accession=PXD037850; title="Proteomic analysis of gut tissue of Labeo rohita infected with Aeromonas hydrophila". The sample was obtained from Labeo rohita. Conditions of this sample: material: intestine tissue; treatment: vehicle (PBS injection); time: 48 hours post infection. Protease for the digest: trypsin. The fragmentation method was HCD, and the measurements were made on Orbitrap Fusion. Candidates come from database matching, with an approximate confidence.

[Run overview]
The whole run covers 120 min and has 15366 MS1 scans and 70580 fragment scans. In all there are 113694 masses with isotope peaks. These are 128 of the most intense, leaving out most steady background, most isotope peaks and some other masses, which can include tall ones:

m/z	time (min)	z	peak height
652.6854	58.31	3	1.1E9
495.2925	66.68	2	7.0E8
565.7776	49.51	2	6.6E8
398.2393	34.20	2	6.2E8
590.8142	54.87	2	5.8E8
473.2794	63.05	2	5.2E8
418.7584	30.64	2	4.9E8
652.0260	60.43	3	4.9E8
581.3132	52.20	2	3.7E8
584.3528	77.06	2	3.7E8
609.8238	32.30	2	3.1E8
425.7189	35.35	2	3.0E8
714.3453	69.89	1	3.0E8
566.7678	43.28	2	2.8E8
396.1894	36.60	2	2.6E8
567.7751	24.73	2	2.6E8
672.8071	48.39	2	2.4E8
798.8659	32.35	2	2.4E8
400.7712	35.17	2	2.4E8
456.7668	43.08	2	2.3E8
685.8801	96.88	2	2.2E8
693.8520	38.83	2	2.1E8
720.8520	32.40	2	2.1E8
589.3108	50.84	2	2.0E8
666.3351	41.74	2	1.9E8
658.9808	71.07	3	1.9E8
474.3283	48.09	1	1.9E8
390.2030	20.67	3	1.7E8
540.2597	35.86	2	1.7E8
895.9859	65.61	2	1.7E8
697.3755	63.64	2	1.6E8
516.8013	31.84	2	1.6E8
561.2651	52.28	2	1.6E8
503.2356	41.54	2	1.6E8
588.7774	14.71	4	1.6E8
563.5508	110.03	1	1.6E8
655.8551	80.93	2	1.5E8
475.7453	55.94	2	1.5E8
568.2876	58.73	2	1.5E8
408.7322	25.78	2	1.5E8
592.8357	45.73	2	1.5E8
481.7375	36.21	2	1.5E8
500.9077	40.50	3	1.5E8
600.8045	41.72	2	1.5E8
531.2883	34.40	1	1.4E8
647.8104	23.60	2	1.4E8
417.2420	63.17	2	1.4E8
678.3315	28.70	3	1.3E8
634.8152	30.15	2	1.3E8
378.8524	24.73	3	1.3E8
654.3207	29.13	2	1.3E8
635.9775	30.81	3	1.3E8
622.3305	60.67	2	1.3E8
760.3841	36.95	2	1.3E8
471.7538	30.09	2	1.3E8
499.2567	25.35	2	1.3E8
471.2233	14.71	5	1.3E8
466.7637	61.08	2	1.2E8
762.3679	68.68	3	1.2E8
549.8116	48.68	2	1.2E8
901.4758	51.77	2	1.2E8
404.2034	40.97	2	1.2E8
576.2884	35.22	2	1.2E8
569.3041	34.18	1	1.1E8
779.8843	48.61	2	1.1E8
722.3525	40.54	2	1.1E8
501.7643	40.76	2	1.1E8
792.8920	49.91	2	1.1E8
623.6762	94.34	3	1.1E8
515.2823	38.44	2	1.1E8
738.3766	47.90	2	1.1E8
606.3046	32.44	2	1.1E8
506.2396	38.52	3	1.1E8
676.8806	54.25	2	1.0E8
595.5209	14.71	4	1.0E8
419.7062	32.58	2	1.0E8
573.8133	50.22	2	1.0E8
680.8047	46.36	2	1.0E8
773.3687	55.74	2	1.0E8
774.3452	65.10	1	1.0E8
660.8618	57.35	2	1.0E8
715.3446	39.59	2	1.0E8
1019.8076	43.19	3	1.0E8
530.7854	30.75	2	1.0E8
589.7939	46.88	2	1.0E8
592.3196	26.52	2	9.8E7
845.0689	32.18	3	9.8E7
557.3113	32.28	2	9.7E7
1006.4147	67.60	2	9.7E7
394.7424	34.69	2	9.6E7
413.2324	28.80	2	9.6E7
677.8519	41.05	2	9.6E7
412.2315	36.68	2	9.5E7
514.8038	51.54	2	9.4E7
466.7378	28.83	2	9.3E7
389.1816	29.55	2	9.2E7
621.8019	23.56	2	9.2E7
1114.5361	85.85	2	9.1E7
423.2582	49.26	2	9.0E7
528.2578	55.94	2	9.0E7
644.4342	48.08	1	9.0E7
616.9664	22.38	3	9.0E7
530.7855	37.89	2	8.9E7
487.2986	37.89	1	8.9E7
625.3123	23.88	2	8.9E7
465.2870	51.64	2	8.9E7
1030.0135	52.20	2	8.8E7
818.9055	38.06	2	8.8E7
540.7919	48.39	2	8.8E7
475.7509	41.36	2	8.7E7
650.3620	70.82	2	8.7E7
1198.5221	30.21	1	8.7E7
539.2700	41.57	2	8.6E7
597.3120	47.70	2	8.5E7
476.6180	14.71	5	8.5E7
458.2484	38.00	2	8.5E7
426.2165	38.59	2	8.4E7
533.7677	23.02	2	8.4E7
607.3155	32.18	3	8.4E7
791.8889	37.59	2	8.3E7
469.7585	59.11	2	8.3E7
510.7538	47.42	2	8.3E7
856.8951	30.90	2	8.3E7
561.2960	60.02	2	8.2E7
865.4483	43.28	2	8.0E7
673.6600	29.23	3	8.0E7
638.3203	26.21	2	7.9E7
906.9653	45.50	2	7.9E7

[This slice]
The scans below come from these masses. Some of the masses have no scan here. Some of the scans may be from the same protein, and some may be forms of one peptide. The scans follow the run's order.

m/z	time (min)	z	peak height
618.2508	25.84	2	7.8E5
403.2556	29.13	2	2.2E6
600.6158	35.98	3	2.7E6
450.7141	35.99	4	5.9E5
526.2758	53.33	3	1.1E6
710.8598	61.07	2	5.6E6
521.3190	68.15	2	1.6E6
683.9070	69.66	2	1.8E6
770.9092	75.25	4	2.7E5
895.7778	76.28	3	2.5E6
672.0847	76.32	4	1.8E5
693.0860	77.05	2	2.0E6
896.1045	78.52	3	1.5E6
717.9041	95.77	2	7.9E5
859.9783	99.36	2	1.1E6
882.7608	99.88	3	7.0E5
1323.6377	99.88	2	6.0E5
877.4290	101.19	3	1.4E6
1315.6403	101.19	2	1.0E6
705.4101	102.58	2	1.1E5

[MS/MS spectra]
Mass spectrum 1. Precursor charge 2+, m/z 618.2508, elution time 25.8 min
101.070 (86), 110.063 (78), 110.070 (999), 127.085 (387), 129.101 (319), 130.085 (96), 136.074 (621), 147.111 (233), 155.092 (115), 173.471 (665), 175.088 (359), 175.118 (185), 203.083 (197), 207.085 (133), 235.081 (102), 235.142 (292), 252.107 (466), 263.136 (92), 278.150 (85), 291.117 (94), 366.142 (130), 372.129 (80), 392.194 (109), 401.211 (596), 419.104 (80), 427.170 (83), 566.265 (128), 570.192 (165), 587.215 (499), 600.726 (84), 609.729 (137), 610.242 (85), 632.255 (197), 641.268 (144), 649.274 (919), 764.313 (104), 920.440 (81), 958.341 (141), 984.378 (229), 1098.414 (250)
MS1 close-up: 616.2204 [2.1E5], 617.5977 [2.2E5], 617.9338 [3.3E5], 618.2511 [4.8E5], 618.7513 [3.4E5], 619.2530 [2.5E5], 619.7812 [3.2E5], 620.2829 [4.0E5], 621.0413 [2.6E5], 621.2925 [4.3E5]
Possible peptides:
  HNGYDPC(cam)NMK: very strong, 99%
From: Creatine kinase U-type, mitochondrial (H4Q32_018390, A0ABQ8LC62)
Marked peaks:
  110.070 immonium H
  129.101 y1-H2O
  130.085 y1-NH3
  136.074 immonium Y
  147.111 y1
  235.081 b2-NH3
  252.107 b2
  278.150 y2
  291.117 b3-H2O
  372.129 internal PC(cam)N
  392.194 y3
  570.192 b5-NH3
  587.215 b5
  609.729 prec-NH3++
  632.255 y5-NH3
  649.274 y5
  764.313 y6
  958.341 b8
  984.378 y8
  1098.414 y9

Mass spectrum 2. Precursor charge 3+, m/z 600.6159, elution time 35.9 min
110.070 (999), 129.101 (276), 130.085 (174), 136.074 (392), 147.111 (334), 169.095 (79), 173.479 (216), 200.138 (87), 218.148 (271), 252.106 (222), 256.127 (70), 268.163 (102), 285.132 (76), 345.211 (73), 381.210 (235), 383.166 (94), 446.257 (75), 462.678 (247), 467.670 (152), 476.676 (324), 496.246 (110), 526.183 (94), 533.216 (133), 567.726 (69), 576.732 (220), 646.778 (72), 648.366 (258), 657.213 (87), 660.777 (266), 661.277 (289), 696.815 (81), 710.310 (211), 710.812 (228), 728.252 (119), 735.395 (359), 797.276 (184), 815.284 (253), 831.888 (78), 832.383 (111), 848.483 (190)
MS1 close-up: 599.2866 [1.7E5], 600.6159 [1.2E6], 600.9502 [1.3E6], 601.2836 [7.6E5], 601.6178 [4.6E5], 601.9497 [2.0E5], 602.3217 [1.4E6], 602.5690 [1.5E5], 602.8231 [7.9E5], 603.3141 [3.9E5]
Possible peptides:
  HNNC(cam)MASHLSPAVYAK: very strong, 99%
From: Creatine kinase U-type, mitochondrial (H4Q32_018390, A0ABQ8LC62)
Marked peaks:
  110.070 immonium H
  129.101 y1-H2O
  130.085 y1-NH3
  136.074 immonium Y
  147.111 y1
  169.095 internal PA
  200.138 y2-H2O
  218.148 y2
  252.106 b2
  256.127 internal SPA
  268.163 internal PAV
  381.210 y3
  467.670 b8-H2O++
  476.676 b8++
  526.183 b4
  533.216 b9++
  567.726 b10-H2O++
  576.732 b10++
  648.366 y6
  657.213 b5
  660.777 b12++
  661.277 b12++ isotope
  710.310 b13++
  710.812 b13++ isotope
  728.252 b6
  735.395 y7
  797.276 b7-H2O
  815.284 b7
  831.888 y15++
  832.383 y15++ isotope
  848.483 y8

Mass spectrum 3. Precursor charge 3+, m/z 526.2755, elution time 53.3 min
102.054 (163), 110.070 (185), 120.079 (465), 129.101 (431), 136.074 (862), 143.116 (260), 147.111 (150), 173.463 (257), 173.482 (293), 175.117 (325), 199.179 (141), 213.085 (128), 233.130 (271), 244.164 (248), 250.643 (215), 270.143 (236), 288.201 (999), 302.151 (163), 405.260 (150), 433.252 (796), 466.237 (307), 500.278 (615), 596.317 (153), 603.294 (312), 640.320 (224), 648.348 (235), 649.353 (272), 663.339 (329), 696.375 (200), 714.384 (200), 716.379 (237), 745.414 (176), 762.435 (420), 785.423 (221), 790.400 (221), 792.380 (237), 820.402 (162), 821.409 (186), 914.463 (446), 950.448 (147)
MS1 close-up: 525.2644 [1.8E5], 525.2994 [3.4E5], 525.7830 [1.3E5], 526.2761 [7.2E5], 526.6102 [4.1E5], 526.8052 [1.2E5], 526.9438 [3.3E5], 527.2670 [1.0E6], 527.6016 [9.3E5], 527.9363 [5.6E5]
Possible peptides:
  RIYPPSAEYPDLR: very strong, 99%
From: Creatine kinase U-type, mitochondrial (H4Q32_018390, A0ABQ8LC62)
Marked peaks:
  102.054 immonium E
  136.074 immonium Y
  175.117 y1
  213.085 internal PD
  250.643 y4++
  288.201 y2
  405.260 a3
  433.252 b3
  500.278 y4
  663.339 y5
  696.375 b6-H2O
  714.384 b6
  785.423 b7
  792.380 y6
  914.463 b8
  950.448 y8

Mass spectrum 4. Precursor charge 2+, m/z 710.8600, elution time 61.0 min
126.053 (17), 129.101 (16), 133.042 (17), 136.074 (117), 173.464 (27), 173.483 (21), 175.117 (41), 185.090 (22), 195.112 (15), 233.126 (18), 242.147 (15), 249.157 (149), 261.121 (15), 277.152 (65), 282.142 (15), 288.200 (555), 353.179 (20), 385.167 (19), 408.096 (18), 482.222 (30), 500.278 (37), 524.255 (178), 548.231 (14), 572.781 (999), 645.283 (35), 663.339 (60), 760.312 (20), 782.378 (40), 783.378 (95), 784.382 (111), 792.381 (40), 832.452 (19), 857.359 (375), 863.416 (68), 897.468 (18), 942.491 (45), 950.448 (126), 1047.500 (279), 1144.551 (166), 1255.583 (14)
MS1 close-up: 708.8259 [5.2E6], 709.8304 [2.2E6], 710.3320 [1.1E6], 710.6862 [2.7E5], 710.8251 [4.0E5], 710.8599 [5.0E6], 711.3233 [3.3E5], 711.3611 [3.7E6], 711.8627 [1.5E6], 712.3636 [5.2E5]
Compared with scan 3, this peptide measures about 156.10 Da lighter. Shared peaks include that scan's y1, y2, y4, y5, y6 and y8. Moved by the same mass: that scan's b3 to 277.152 (b2 here).
Possible peptides:
  IYPPSAEYPDLR: very strong, 99%
From: Creatine kinase U-type, mitochondrial (H4Q32_018390, A0ABQ8LC62)
Marked peaks:
  136.074 immonium Y
  175.117 y1
  185.090 internal PS
  195.112 internal PP
  233.126 internal YP-CO
  249.157 a2
  261.121 internal YP
  277.152 b2
  282.142 internal PPS
  288.200 y2
  353.179 internal PPSA
  385.167 internal PSAE
  482.222 internal PPSAE
  500.278 y4
  524.255 y9++
  548.231 internal PSAEY
  572.781 y10++
  645.283 internal PPSAEY
  663.339 y5
  792.381 y6
  863.416 y7
  950.448 y8
  1047.500 y9
  1144.551 y10

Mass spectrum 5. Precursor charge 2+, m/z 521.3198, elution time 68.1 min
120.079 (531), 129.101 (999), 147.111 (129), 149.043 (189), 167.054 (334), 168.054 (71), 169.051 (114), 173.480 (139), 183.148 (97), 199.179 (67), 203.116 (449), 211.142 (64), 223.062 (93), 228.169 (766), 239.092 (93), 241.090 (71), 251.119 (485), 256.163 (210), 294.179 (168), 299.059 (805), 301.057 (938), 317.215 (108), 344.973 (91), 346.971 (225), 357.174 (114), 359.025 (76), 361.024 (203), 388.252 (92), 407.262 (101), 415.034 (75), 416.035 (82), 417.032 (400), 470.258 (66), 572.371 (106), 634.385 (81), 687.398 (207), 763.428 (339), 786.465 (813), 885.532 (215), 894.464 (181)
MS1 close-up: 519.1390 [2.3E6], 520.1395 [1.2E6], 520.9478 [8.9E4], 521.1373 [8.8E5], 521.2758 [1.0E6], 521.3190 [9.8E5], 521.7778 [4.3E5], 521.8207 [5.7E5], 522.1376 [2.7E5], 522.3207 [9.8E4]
Possible peptides:
  (cam)-VVVDALAGLK: strong, 85%
From: Creatine kinase U-type, mitochondrial (H4Q32_018390, A0ABQ8LC62)
Marked peaks:
  129.101 a1
  147.111 y1
  228.169 a2
  256.163 b2
  317.215 y3
  388.252 y4
  470.258 b4
  572.371 y6
  687.398 y7
  786.465 y8
  885.532 y9

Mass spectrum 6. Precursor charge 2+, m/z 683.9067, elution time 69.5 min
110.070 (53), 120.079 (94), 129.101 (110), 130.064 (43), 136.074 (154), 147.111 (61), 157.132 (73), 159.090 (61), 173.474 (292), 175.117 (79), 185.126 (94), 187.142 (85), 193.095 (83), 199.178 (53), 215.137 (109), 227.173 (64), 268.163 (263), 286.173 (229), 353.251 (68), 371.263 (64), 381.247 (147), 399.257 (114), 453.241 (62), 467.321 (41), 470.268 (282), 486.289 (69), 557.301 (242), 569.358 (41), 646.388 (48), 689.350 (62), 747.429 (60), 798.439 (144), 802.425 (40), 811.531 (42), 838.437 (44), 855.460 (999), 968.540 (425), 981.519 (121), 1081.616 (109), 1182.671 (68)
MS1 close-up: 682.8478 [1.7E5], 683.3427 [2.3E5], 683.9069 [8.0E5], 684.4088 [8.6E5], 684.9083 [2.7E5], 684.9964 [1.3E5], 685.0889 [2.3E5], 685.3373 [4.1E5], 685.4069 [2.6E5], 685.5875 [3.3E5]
Possible peptides:
  LATLLGLQSPPTR: very strong, 99%
From: Eukaryotic translation initiation factor 3 subunit A (EIF3A, A0ABQ8M4C6)
Marked peaks:
  157.132 a2
  175.117 y1
  185.126 b2
  187.142 internal TL-CO
  199.178 internal LL-CO
  215.137 internal TL
  227.173 internal LL
  268.163 b3-H2O
  286.173 b3
  371.263 a4
  381.247 b4-H2O
  399.257 b4
  453.241 y4-NH3
  470.268 y4
  557.301 y5
  569.358 b6
  798.439 y7
  838.437 y8-NH3
  855.460 y8
  968.540 y9
  1081.616 y10
  1182.671 y11

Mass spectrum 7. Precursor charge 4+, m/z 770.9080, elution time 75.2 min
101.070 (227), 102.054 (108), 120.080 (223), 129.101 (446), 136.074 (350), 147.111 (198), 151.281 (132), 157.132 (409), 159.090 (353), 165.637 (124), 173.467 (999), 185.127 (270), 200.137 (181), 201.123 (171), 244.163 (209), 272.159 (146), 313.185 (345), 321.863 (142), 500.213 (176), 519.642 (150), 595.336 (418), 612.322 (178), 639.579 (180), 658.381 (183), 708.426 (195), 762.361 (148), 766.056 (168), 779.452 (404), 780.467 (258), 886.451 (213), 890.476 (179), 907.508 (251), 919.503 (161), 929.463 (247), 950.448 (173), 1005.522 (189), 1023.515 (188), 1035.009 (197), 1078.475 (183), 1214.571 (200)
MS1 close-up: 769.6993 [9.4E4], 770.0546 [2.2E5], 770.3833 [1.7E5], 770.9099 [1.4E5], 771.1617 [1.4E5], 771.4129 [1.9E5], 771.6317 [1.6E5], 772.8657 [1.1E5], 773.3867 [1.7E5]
Possible peptides:
  AIQVIKPPSMLQEHEEQSQQAITAYLK: strong, 90%
From: Eukaryotic translation initiation factor 3 subunit A (EIF3A, A0ABQ8M4C6)
Marked peaks:
  101.070 immonium Q
  102.054 immonium E
  129.101 y1-H2O
  136.074 immonium Y
  147.111 y1
  157.132 a2
  185.127 b2
  313.185 b3
  595.336 y5
  708.426 y6
  779.452 y7
  890.476 y23+++
  907.508 y8
  1023.515 b18++
  1214.571 y21++

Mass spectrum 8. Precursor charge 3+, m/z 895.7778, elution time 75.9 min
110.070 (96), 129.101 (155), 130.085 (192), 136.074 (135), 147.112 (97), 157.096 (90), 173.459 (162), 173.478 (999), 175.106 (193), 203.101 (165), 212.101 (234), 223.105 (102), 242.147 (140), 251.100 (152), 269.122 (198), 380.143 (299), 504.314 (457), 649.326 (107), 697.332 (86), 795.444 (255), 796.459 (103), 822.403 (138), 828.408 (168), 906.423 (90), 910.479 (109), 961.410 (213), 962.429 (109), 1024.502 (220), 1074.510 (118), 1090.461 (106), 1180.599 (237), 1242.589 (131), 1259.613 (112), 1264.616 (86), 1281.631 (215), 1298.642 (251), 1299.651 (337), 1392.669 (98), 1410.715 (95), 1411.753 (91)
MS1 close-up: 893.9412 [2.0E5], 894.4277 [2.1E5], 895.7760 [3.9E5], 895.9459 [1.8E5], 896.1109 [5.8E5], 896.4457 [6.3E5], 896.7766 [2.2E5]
Possible peptides:
  TTPNGYTLDEAIQTGVDNPGHPFIK: strong, 90%
From: Creatine kinase U-type, mitochondrial (H4Q32_018390, A0ABQ8LC62)
Marked peaks:
  110.070 immonium H
  129.101 y1-H2O
  130.085 y1-NH3
  136.074 immonium Y
  147.112 y1
  175.106 a2
  203.101 b2
  269.122 internal PNG
  504.314 y4
  795.444 y7
  828.408 y23+++
  1024.502 y9
  1180.599 y11
  1264.616 y12-NH3
  1392.669 y13-NH3

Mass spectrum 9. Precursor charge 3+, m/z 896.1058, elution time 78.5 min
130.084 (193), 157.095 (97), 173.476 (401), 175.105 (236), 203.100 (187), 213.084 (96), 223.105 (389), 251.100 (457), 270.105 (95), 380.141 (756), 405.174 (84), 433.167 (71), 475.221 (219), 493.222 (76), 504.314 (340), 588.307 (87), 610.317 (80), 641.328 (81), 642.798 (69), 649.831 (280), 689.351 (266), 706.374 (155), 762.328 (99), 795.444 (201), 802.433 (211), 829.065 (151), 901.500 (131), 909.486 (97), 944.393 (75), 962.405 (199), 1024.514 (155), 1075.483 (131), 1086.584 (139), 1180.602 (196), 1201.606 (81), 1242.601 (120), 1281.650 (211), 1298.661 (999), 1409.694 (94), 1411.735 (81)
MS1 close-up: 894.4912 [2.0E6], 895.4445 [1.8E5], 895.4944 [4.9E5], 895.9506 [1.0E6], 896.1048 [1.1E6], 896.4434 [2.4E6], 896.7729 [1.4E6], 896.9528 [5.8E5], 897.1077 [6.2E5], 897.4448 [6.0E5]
Relative to scan 8, this peptide measures about 0.98 Da heavier. Shared peaks include that scan's b2, y4, y7, y9 and y11.
Possible peptides:
  TTPN(deam)GYTLDEAIQTGVDNPGHPFIK: strong, 90%
From: Creatine kinase U-type, mitochondrial (H4Q32_018390, A0ABQ8LC62)
Marked peaks:
  130.084 y1-NH3
  175.105 a2
  203.100 b2
  270.105 internal PN(deam)G
  433.167 internal PN(deam)GY
  493.222 internal YTLD
  504.314 y4
  641.328 y12++
  795.444 y7
  909.486 y8
  1024.514 y9
  1180.602 y11
  1242.601 y23++
  1281.650 y12
  1409.694 y13

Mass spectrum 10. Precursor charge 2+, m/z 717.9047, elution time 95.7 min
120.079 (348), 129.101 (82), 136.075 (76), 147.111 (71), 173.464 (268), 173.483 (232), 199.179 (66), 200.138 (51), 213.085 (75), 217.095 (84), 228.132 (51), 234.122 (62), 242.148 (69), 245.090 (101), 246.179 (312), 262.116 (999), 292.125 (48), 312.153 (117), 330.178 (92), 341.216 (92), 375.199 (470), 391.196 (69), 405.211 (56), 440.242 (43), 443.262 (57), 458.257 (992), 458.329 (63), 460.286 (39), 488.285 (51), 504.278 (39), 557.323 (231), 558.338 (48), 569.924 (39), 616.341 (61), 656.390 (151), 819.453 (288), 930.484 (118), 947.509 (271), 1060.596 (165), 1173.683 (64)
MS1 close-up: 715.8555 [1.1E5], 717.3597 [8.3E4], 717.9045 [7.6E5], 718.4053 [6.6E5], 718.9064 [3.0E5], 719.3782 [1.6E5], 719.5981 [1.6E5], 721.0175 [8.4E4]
Possible peptides:
  FNLLQYVVPDVK: very strong, 99%
From: Eukaryotic translation initiation factor 3 subunit A (EIF3A, A0ABQ8M4C6)
Marked peaks:
  120.079 immonium F
  129.101 y1-H2O
  136.075 immonium Y
  147.111 y1
  200.138 internal NL-CO
  213.085 internal PD
  228.132 internal NL
  234.122 a2
  242.148 internal LQ
  245.090 b2-NH3
  246.179 y2
  262.116 b2
  292.125 internal QY
  312.153 internal VPD
  341.216 internal NLL
  375.199 b3
  391.196 internal QYV
  405.211 internal LQY
  440.242 y4-H2O
  458.257 y4
  460.286 a4
  488.285 b4
  504.278 internal LQYV
  557.323 y5
  616.341 b5
  656.390 y6
  819.453 y7
  930.484 y8-NH3
  947.509 y8
  1060.596 y9
  1173.683 y10

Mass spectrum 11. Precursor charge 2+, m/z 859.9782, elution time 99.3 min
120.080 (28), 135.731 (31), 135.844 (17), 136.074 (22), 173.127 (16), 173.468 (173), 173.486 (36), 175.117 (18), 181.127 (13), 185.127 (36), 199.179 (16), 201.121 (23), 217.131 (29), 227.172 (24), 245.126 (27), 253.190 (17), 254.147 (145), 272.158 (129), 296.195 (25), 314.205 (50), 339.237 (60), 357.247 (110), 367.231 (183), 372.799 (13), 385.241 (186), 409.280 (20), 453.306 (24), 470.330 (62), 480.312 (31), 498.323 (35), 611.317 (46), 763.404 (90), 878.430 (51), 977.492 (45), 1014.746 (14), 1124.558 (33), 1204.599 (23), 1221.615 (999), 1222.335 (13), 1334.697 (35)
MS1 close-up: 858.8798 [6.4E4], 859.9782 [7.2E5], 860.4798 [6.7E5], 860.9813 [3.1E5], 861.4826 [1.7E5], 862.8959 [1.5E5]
Possible peptides:
  LASLIPFVDAFQLER: very strong, 99%
From: Eukaryotic translation initiation factor 3 subunit A (EIF3A, A0ABQ8M4C6)
Marked peaks:
  120.080 immonium F
  173.127 internal SL-CO
  175.117 y1
  185.127 b2
  199.179 internal LI-CO
  201.121 internal SL
  217.131 internal PF-CO
  227.172 internal LI
  245.126 internal PF
  254.147 b3-H2O
  272.158 b3
  296.195 internal SLI-H2O
  314.205 internal SLI
  357.247 a4
  367.231 b4-H2O
  385.241 b4
  470.330 a5
  480.312 b5-H2O
  498.323 b5
  611.317 y10++
  763.404 y6
  878.430 y7
  977.492 y8
  1124.558 y9
  1204.599 y10-NH3
  1221.615 y10
  1334.697 y11

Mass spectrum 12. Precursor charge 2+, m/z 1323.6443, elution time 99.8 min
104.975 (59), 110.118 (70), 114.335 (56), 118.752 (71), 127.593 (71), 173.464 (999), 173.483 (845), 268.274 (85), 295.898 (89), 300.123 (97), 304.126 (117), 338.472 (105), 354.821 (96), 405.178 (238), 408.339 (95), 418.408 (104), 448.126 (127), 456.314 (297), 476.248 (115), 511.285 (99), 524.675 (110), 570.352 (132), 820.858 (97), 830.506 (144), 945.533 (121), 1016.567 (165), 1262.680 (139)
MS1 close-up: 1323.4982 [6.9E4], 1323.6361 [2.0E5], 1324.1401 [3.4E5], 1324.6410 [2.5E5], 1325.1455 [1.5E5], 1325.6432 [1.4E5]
Possible peptides:
  TVGM(ox)VAGDEESYEVFADLFNPVIK: strong, 90%
From: Creatine kinase U-type, mitochondrial (H4Q32_018390, A0ABQ8LC62)
Marked peaks:
  405.178 b4
  456.314 y4
  511.285 b6-CH4SO
  570.352 y5
  830.506 y7
  945.533 y8
  1016.567 y9

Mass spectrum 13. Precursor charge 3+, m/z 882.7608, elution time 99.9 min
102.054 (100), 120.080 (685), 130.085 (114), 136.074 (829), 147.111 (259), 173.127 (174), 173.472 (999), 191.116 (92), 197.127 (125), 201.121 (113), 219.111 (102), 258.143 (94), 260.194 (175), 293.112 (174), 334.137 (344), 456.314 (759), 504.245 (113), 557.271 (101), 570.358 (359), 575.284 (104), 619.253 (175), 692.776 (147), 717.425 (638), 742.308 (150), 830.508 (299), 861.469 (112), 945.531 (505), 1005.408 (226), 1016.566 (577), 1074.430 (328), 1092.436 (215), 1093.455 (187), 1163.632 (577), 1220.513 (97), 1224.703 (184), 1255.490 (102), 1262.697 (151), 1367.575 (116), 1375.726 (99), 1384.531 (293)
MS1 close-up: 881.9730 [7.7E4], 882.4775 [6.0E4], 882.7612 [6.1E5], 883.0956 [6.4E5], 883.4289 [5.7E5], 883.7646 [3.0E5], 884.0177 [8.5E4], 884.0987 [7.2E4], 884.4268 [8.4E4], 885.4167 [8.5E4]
The same neutral mass as scan 12, at another charge and at about the same time. The peaks in common include that scan's y4, y5, y7, y8 and y9.
Possible peptides:
  TVGM(ox)VAGDEESYEVFADLFNPVIK: very strong, 99%
From: Creatine kinase U-type, mitochondrial (H4Q32_018390, A0ABQ8LC62)
Marked peaks:
  102.054 immonium E
  120.080 immonium F
  130.085 y1-NH3
  136.074 immonium Y
  147.111 y1
  173.127 a2
  191.116 internal FA-CO
  197.127 internal PV
  201.121 b2
  219.111 internal FA
  258.143 b3
  260.194 y2
  293.112 internal YE
  334.137 internal FAD
  456.314 y4
  504.245 b5
  557.271 b6-H2O
  570.358 y5
  575.284 b6
  717.425 y6
  830.508 y7
  945.531 y8
  1005.408 b10
  1016.566 y9
  1074.430 b11-H2O
  1092.436 b11
  1163.632 y10
  1255.490 b12
  1262.697 y11
  1384.531 b13

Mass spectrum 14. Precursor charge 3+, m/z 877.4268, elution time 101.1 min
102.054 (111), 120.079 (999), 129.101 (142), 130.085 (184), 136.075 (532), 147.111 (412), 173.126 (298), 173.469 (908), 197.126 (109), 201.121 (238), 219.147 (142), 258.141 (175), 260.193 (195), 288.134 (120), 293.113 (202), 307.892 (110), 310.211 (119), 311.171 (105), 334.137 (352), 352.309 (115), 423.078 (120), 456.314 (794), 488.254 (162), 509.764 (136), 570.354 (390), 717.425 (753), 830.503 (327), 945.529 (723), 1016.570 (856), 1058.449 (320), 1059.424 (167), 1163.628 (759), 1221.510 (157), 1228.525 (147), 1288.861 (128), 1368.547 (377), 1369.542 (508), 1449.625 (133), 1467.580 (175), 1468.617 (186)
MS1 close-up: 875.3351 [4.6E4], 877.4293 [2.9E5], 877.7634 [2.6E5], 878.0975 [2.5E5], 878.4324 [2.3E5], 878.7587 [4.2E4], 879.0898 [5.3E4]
Against scan 13, the neutral mass is about 16.00 Da lighter. Shared peaks include that scan's y2, y4, y5, y6, y7, y8, y9 and y10. Moved by the same mass: scan 13's b5 to 488.254, b13 to 1368.547.
Possible peptides:
  TVGMVAGDEESYEVFADLFNPVIK: very strong, 99%
From: Creatine kinase U-type, mitochondrial (H4Q32_018390, A0ABQ8LC62)
Marked peaks:
  102.054 immonium E
  120.079 immonium F
  129.101 y1-H2O
  130.085 y1-NH3
  136.075 immonium Y
  147.111 y1
  173.126 a2
  197.126 internal PV
  201.121 b2
  258.141 b3
  260.193 y2
  288.134 internal VGM
  310.211 internal PVI
  334.137 internal FAD
  456.314 y4
  488.254 b5
  570.354 y5
  717.425 y6
  830.503 y7
  945.529 y8
  1016.570 y9
  1058.449 b11-H2O
  1163.628 y10
  1221.510 b12-H2O
  1368.547 b13
  1369.542 b13 isotope
  1449.625 b14-H2O

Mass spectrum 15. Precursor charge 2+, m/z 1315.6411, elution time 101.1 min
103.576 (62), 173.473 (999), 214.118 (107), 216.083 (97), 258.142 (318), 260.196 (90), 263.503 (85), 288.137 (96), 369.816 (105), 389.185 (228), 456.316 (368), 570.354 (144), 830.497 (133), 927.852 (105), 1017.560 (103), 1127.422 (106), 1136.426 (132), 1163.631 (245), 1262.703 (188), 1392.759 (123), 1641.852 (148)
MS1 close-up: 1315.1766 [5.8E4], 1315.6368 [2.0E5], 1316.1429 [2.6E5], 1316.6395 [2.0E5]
Same neutral mass as scan 14, in a different charge state and at about the same time. Recurring here: that scan's b3, y2, y4, y5, y7 and y10.
Possible peptides:
  TVGMVAGDEESYEVFADLFNPVIK: strong, 90%
From: Creatine kinase U-type, mitochondrial (H4Q32_018390, A0ABQ8LC62)
Marked peaks:
  258.142 b3
  260.196 y2
  288.137 internal VGM
  389.185 b4
  456.316 y4
  570.354 y5
  830.497 y7
  1163.631 y10
  1262.703 y11
  1641.852 y14

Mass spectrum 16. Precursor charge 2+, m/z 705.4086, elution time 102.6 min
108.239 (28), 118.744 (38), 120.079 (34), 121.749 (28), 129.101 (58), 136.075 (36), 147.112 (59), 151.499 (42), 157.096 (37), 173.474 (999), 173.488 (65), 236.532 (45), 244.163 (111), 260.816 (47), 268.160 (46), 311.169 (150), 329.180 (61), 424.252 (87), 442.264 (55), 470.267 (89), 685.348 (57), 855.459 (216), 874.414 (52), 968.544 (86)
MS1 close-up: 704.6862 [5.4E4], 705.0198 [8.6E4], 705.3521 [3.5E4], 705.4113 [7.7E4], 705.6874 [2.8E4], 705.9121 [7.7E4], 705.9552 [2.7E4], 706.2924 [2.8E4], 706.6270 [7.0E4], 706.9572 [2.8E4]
Possible peptides:
  (carb)-LATLLGLQSPPTR: weak, 40%
From: Eukaryotic translation initiation factor 3 subunit A (EIF3A, A0ABQ8M4C6), if the peptide is right
Marked peaks:
  129.101 a1
  157.096 b1
  311.169 b3-H2O
  329.180 b3
  424.252 b4-H2O
  442.264 b4
  470.267 y4
  685.348 y6
  855.459 y8
  968.544 y9

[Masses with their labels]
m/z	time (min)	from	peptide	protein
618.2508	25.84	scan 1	HNGYDPC(cam)NMK	Creatine kinase U-type, mitochondrial (A0ABQ8LC62)
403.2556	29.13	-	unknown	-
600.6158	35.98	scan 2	HNNC(cam)MASHLSPAVYAK	Creatine kinase U-type, mitochondrial (A0ABQ8LC62)
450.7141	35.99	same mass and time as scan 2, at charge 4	HNNC(cam)MASHLSPAVYAK	Creatine kinase U-type, mitochondrial (A0ABQ8LC62)
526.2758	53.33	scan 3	RIYPPSAEYPDLR	Creatine kinase U-type, mitochondrial (A0ABQ8LC62)
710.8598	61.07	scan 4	IYPPSAEYPDLR	Creatine kinase U-type, mitochondrial (A0ABQ8LC62)
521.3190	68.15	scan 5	(cam)-VVVDALAGLK	Creatine kinase U-type, mitochondrial (A0ABQ8LC62)
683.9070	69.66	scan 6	LATLLGLQSPPTR	EIF3A
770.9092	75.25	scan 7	AIQVIKPPSMLQEHEEQSQQAITAYLK	EIF3A
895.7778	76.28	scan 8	TTPNGYTLDEAIQTGVDNPGHPFIK	Creatine kinase U-type, mitochondrial (A0ABQ8LC62)
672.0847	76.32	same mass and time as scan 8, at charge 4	TTPNGYTLDEAIQTGVDNPGHPFIK	Creatine kinase U-type, mitochondrial (A0ABQ8LC62)
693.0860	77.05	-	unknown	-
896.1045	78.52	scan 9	TTPN(deam)GYTLDEAIQTGVDNPGHPFIK	Creatine kinase U-type, mitochondrial (A0ABQ8LC62)
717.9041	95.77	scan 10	FNLLQYVVPDVK	EIF3A
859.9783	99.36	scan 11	LASLIPFVDAFQLER	EIF3A
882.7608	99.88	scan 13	TVGM(ox)VAGDEESYEVFADLFNPVIK	Creatine kinase U-type, mitochondrial (A0ABQ8LC62)
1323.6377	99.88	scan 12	TVGM(ox)VAGDEESYEVFADLFNPVIK	Creatine kinase U-type, mitochondrial (A0ABQ8LC62)
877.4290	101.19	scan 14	TVGMVAGDEESYEVFADLFNPVIK	Creatine kinase U-type, mitochondrial (A0ABQ8LC62)
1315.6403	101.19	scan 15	TVGMVAGDEESYEVFADLFNPVIK	Creatine kinase U-type, mitochondrial (A0ABQ8LC62)
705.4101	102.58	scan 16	(carb)-LATLLGLQSPPTR (only a guess)	EIF3A, if the peptide is right

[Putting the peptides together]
- Scans 1, 2, 3, 4, 5, 8, 9, 12, 13, 14 and 15: 7 peptides of Creatine kinase U-type, mitochondrial (H4Q32_018390, A0ABQ8LC62). These scans cover residues 200-212, 214-229, 234-282, 285-294 and 345-354 of its 571 residues.
- Scans 6, 7, 10 and 11: 4 peptides of Eukaryotic translation initiation factor 3 subunit A (EIF3A, A0ABQ8M4C6). These scans cover residues 348-360, 370-381, 448-462 and 526-552 of its 1266 residues. Scan 16 may belong here too.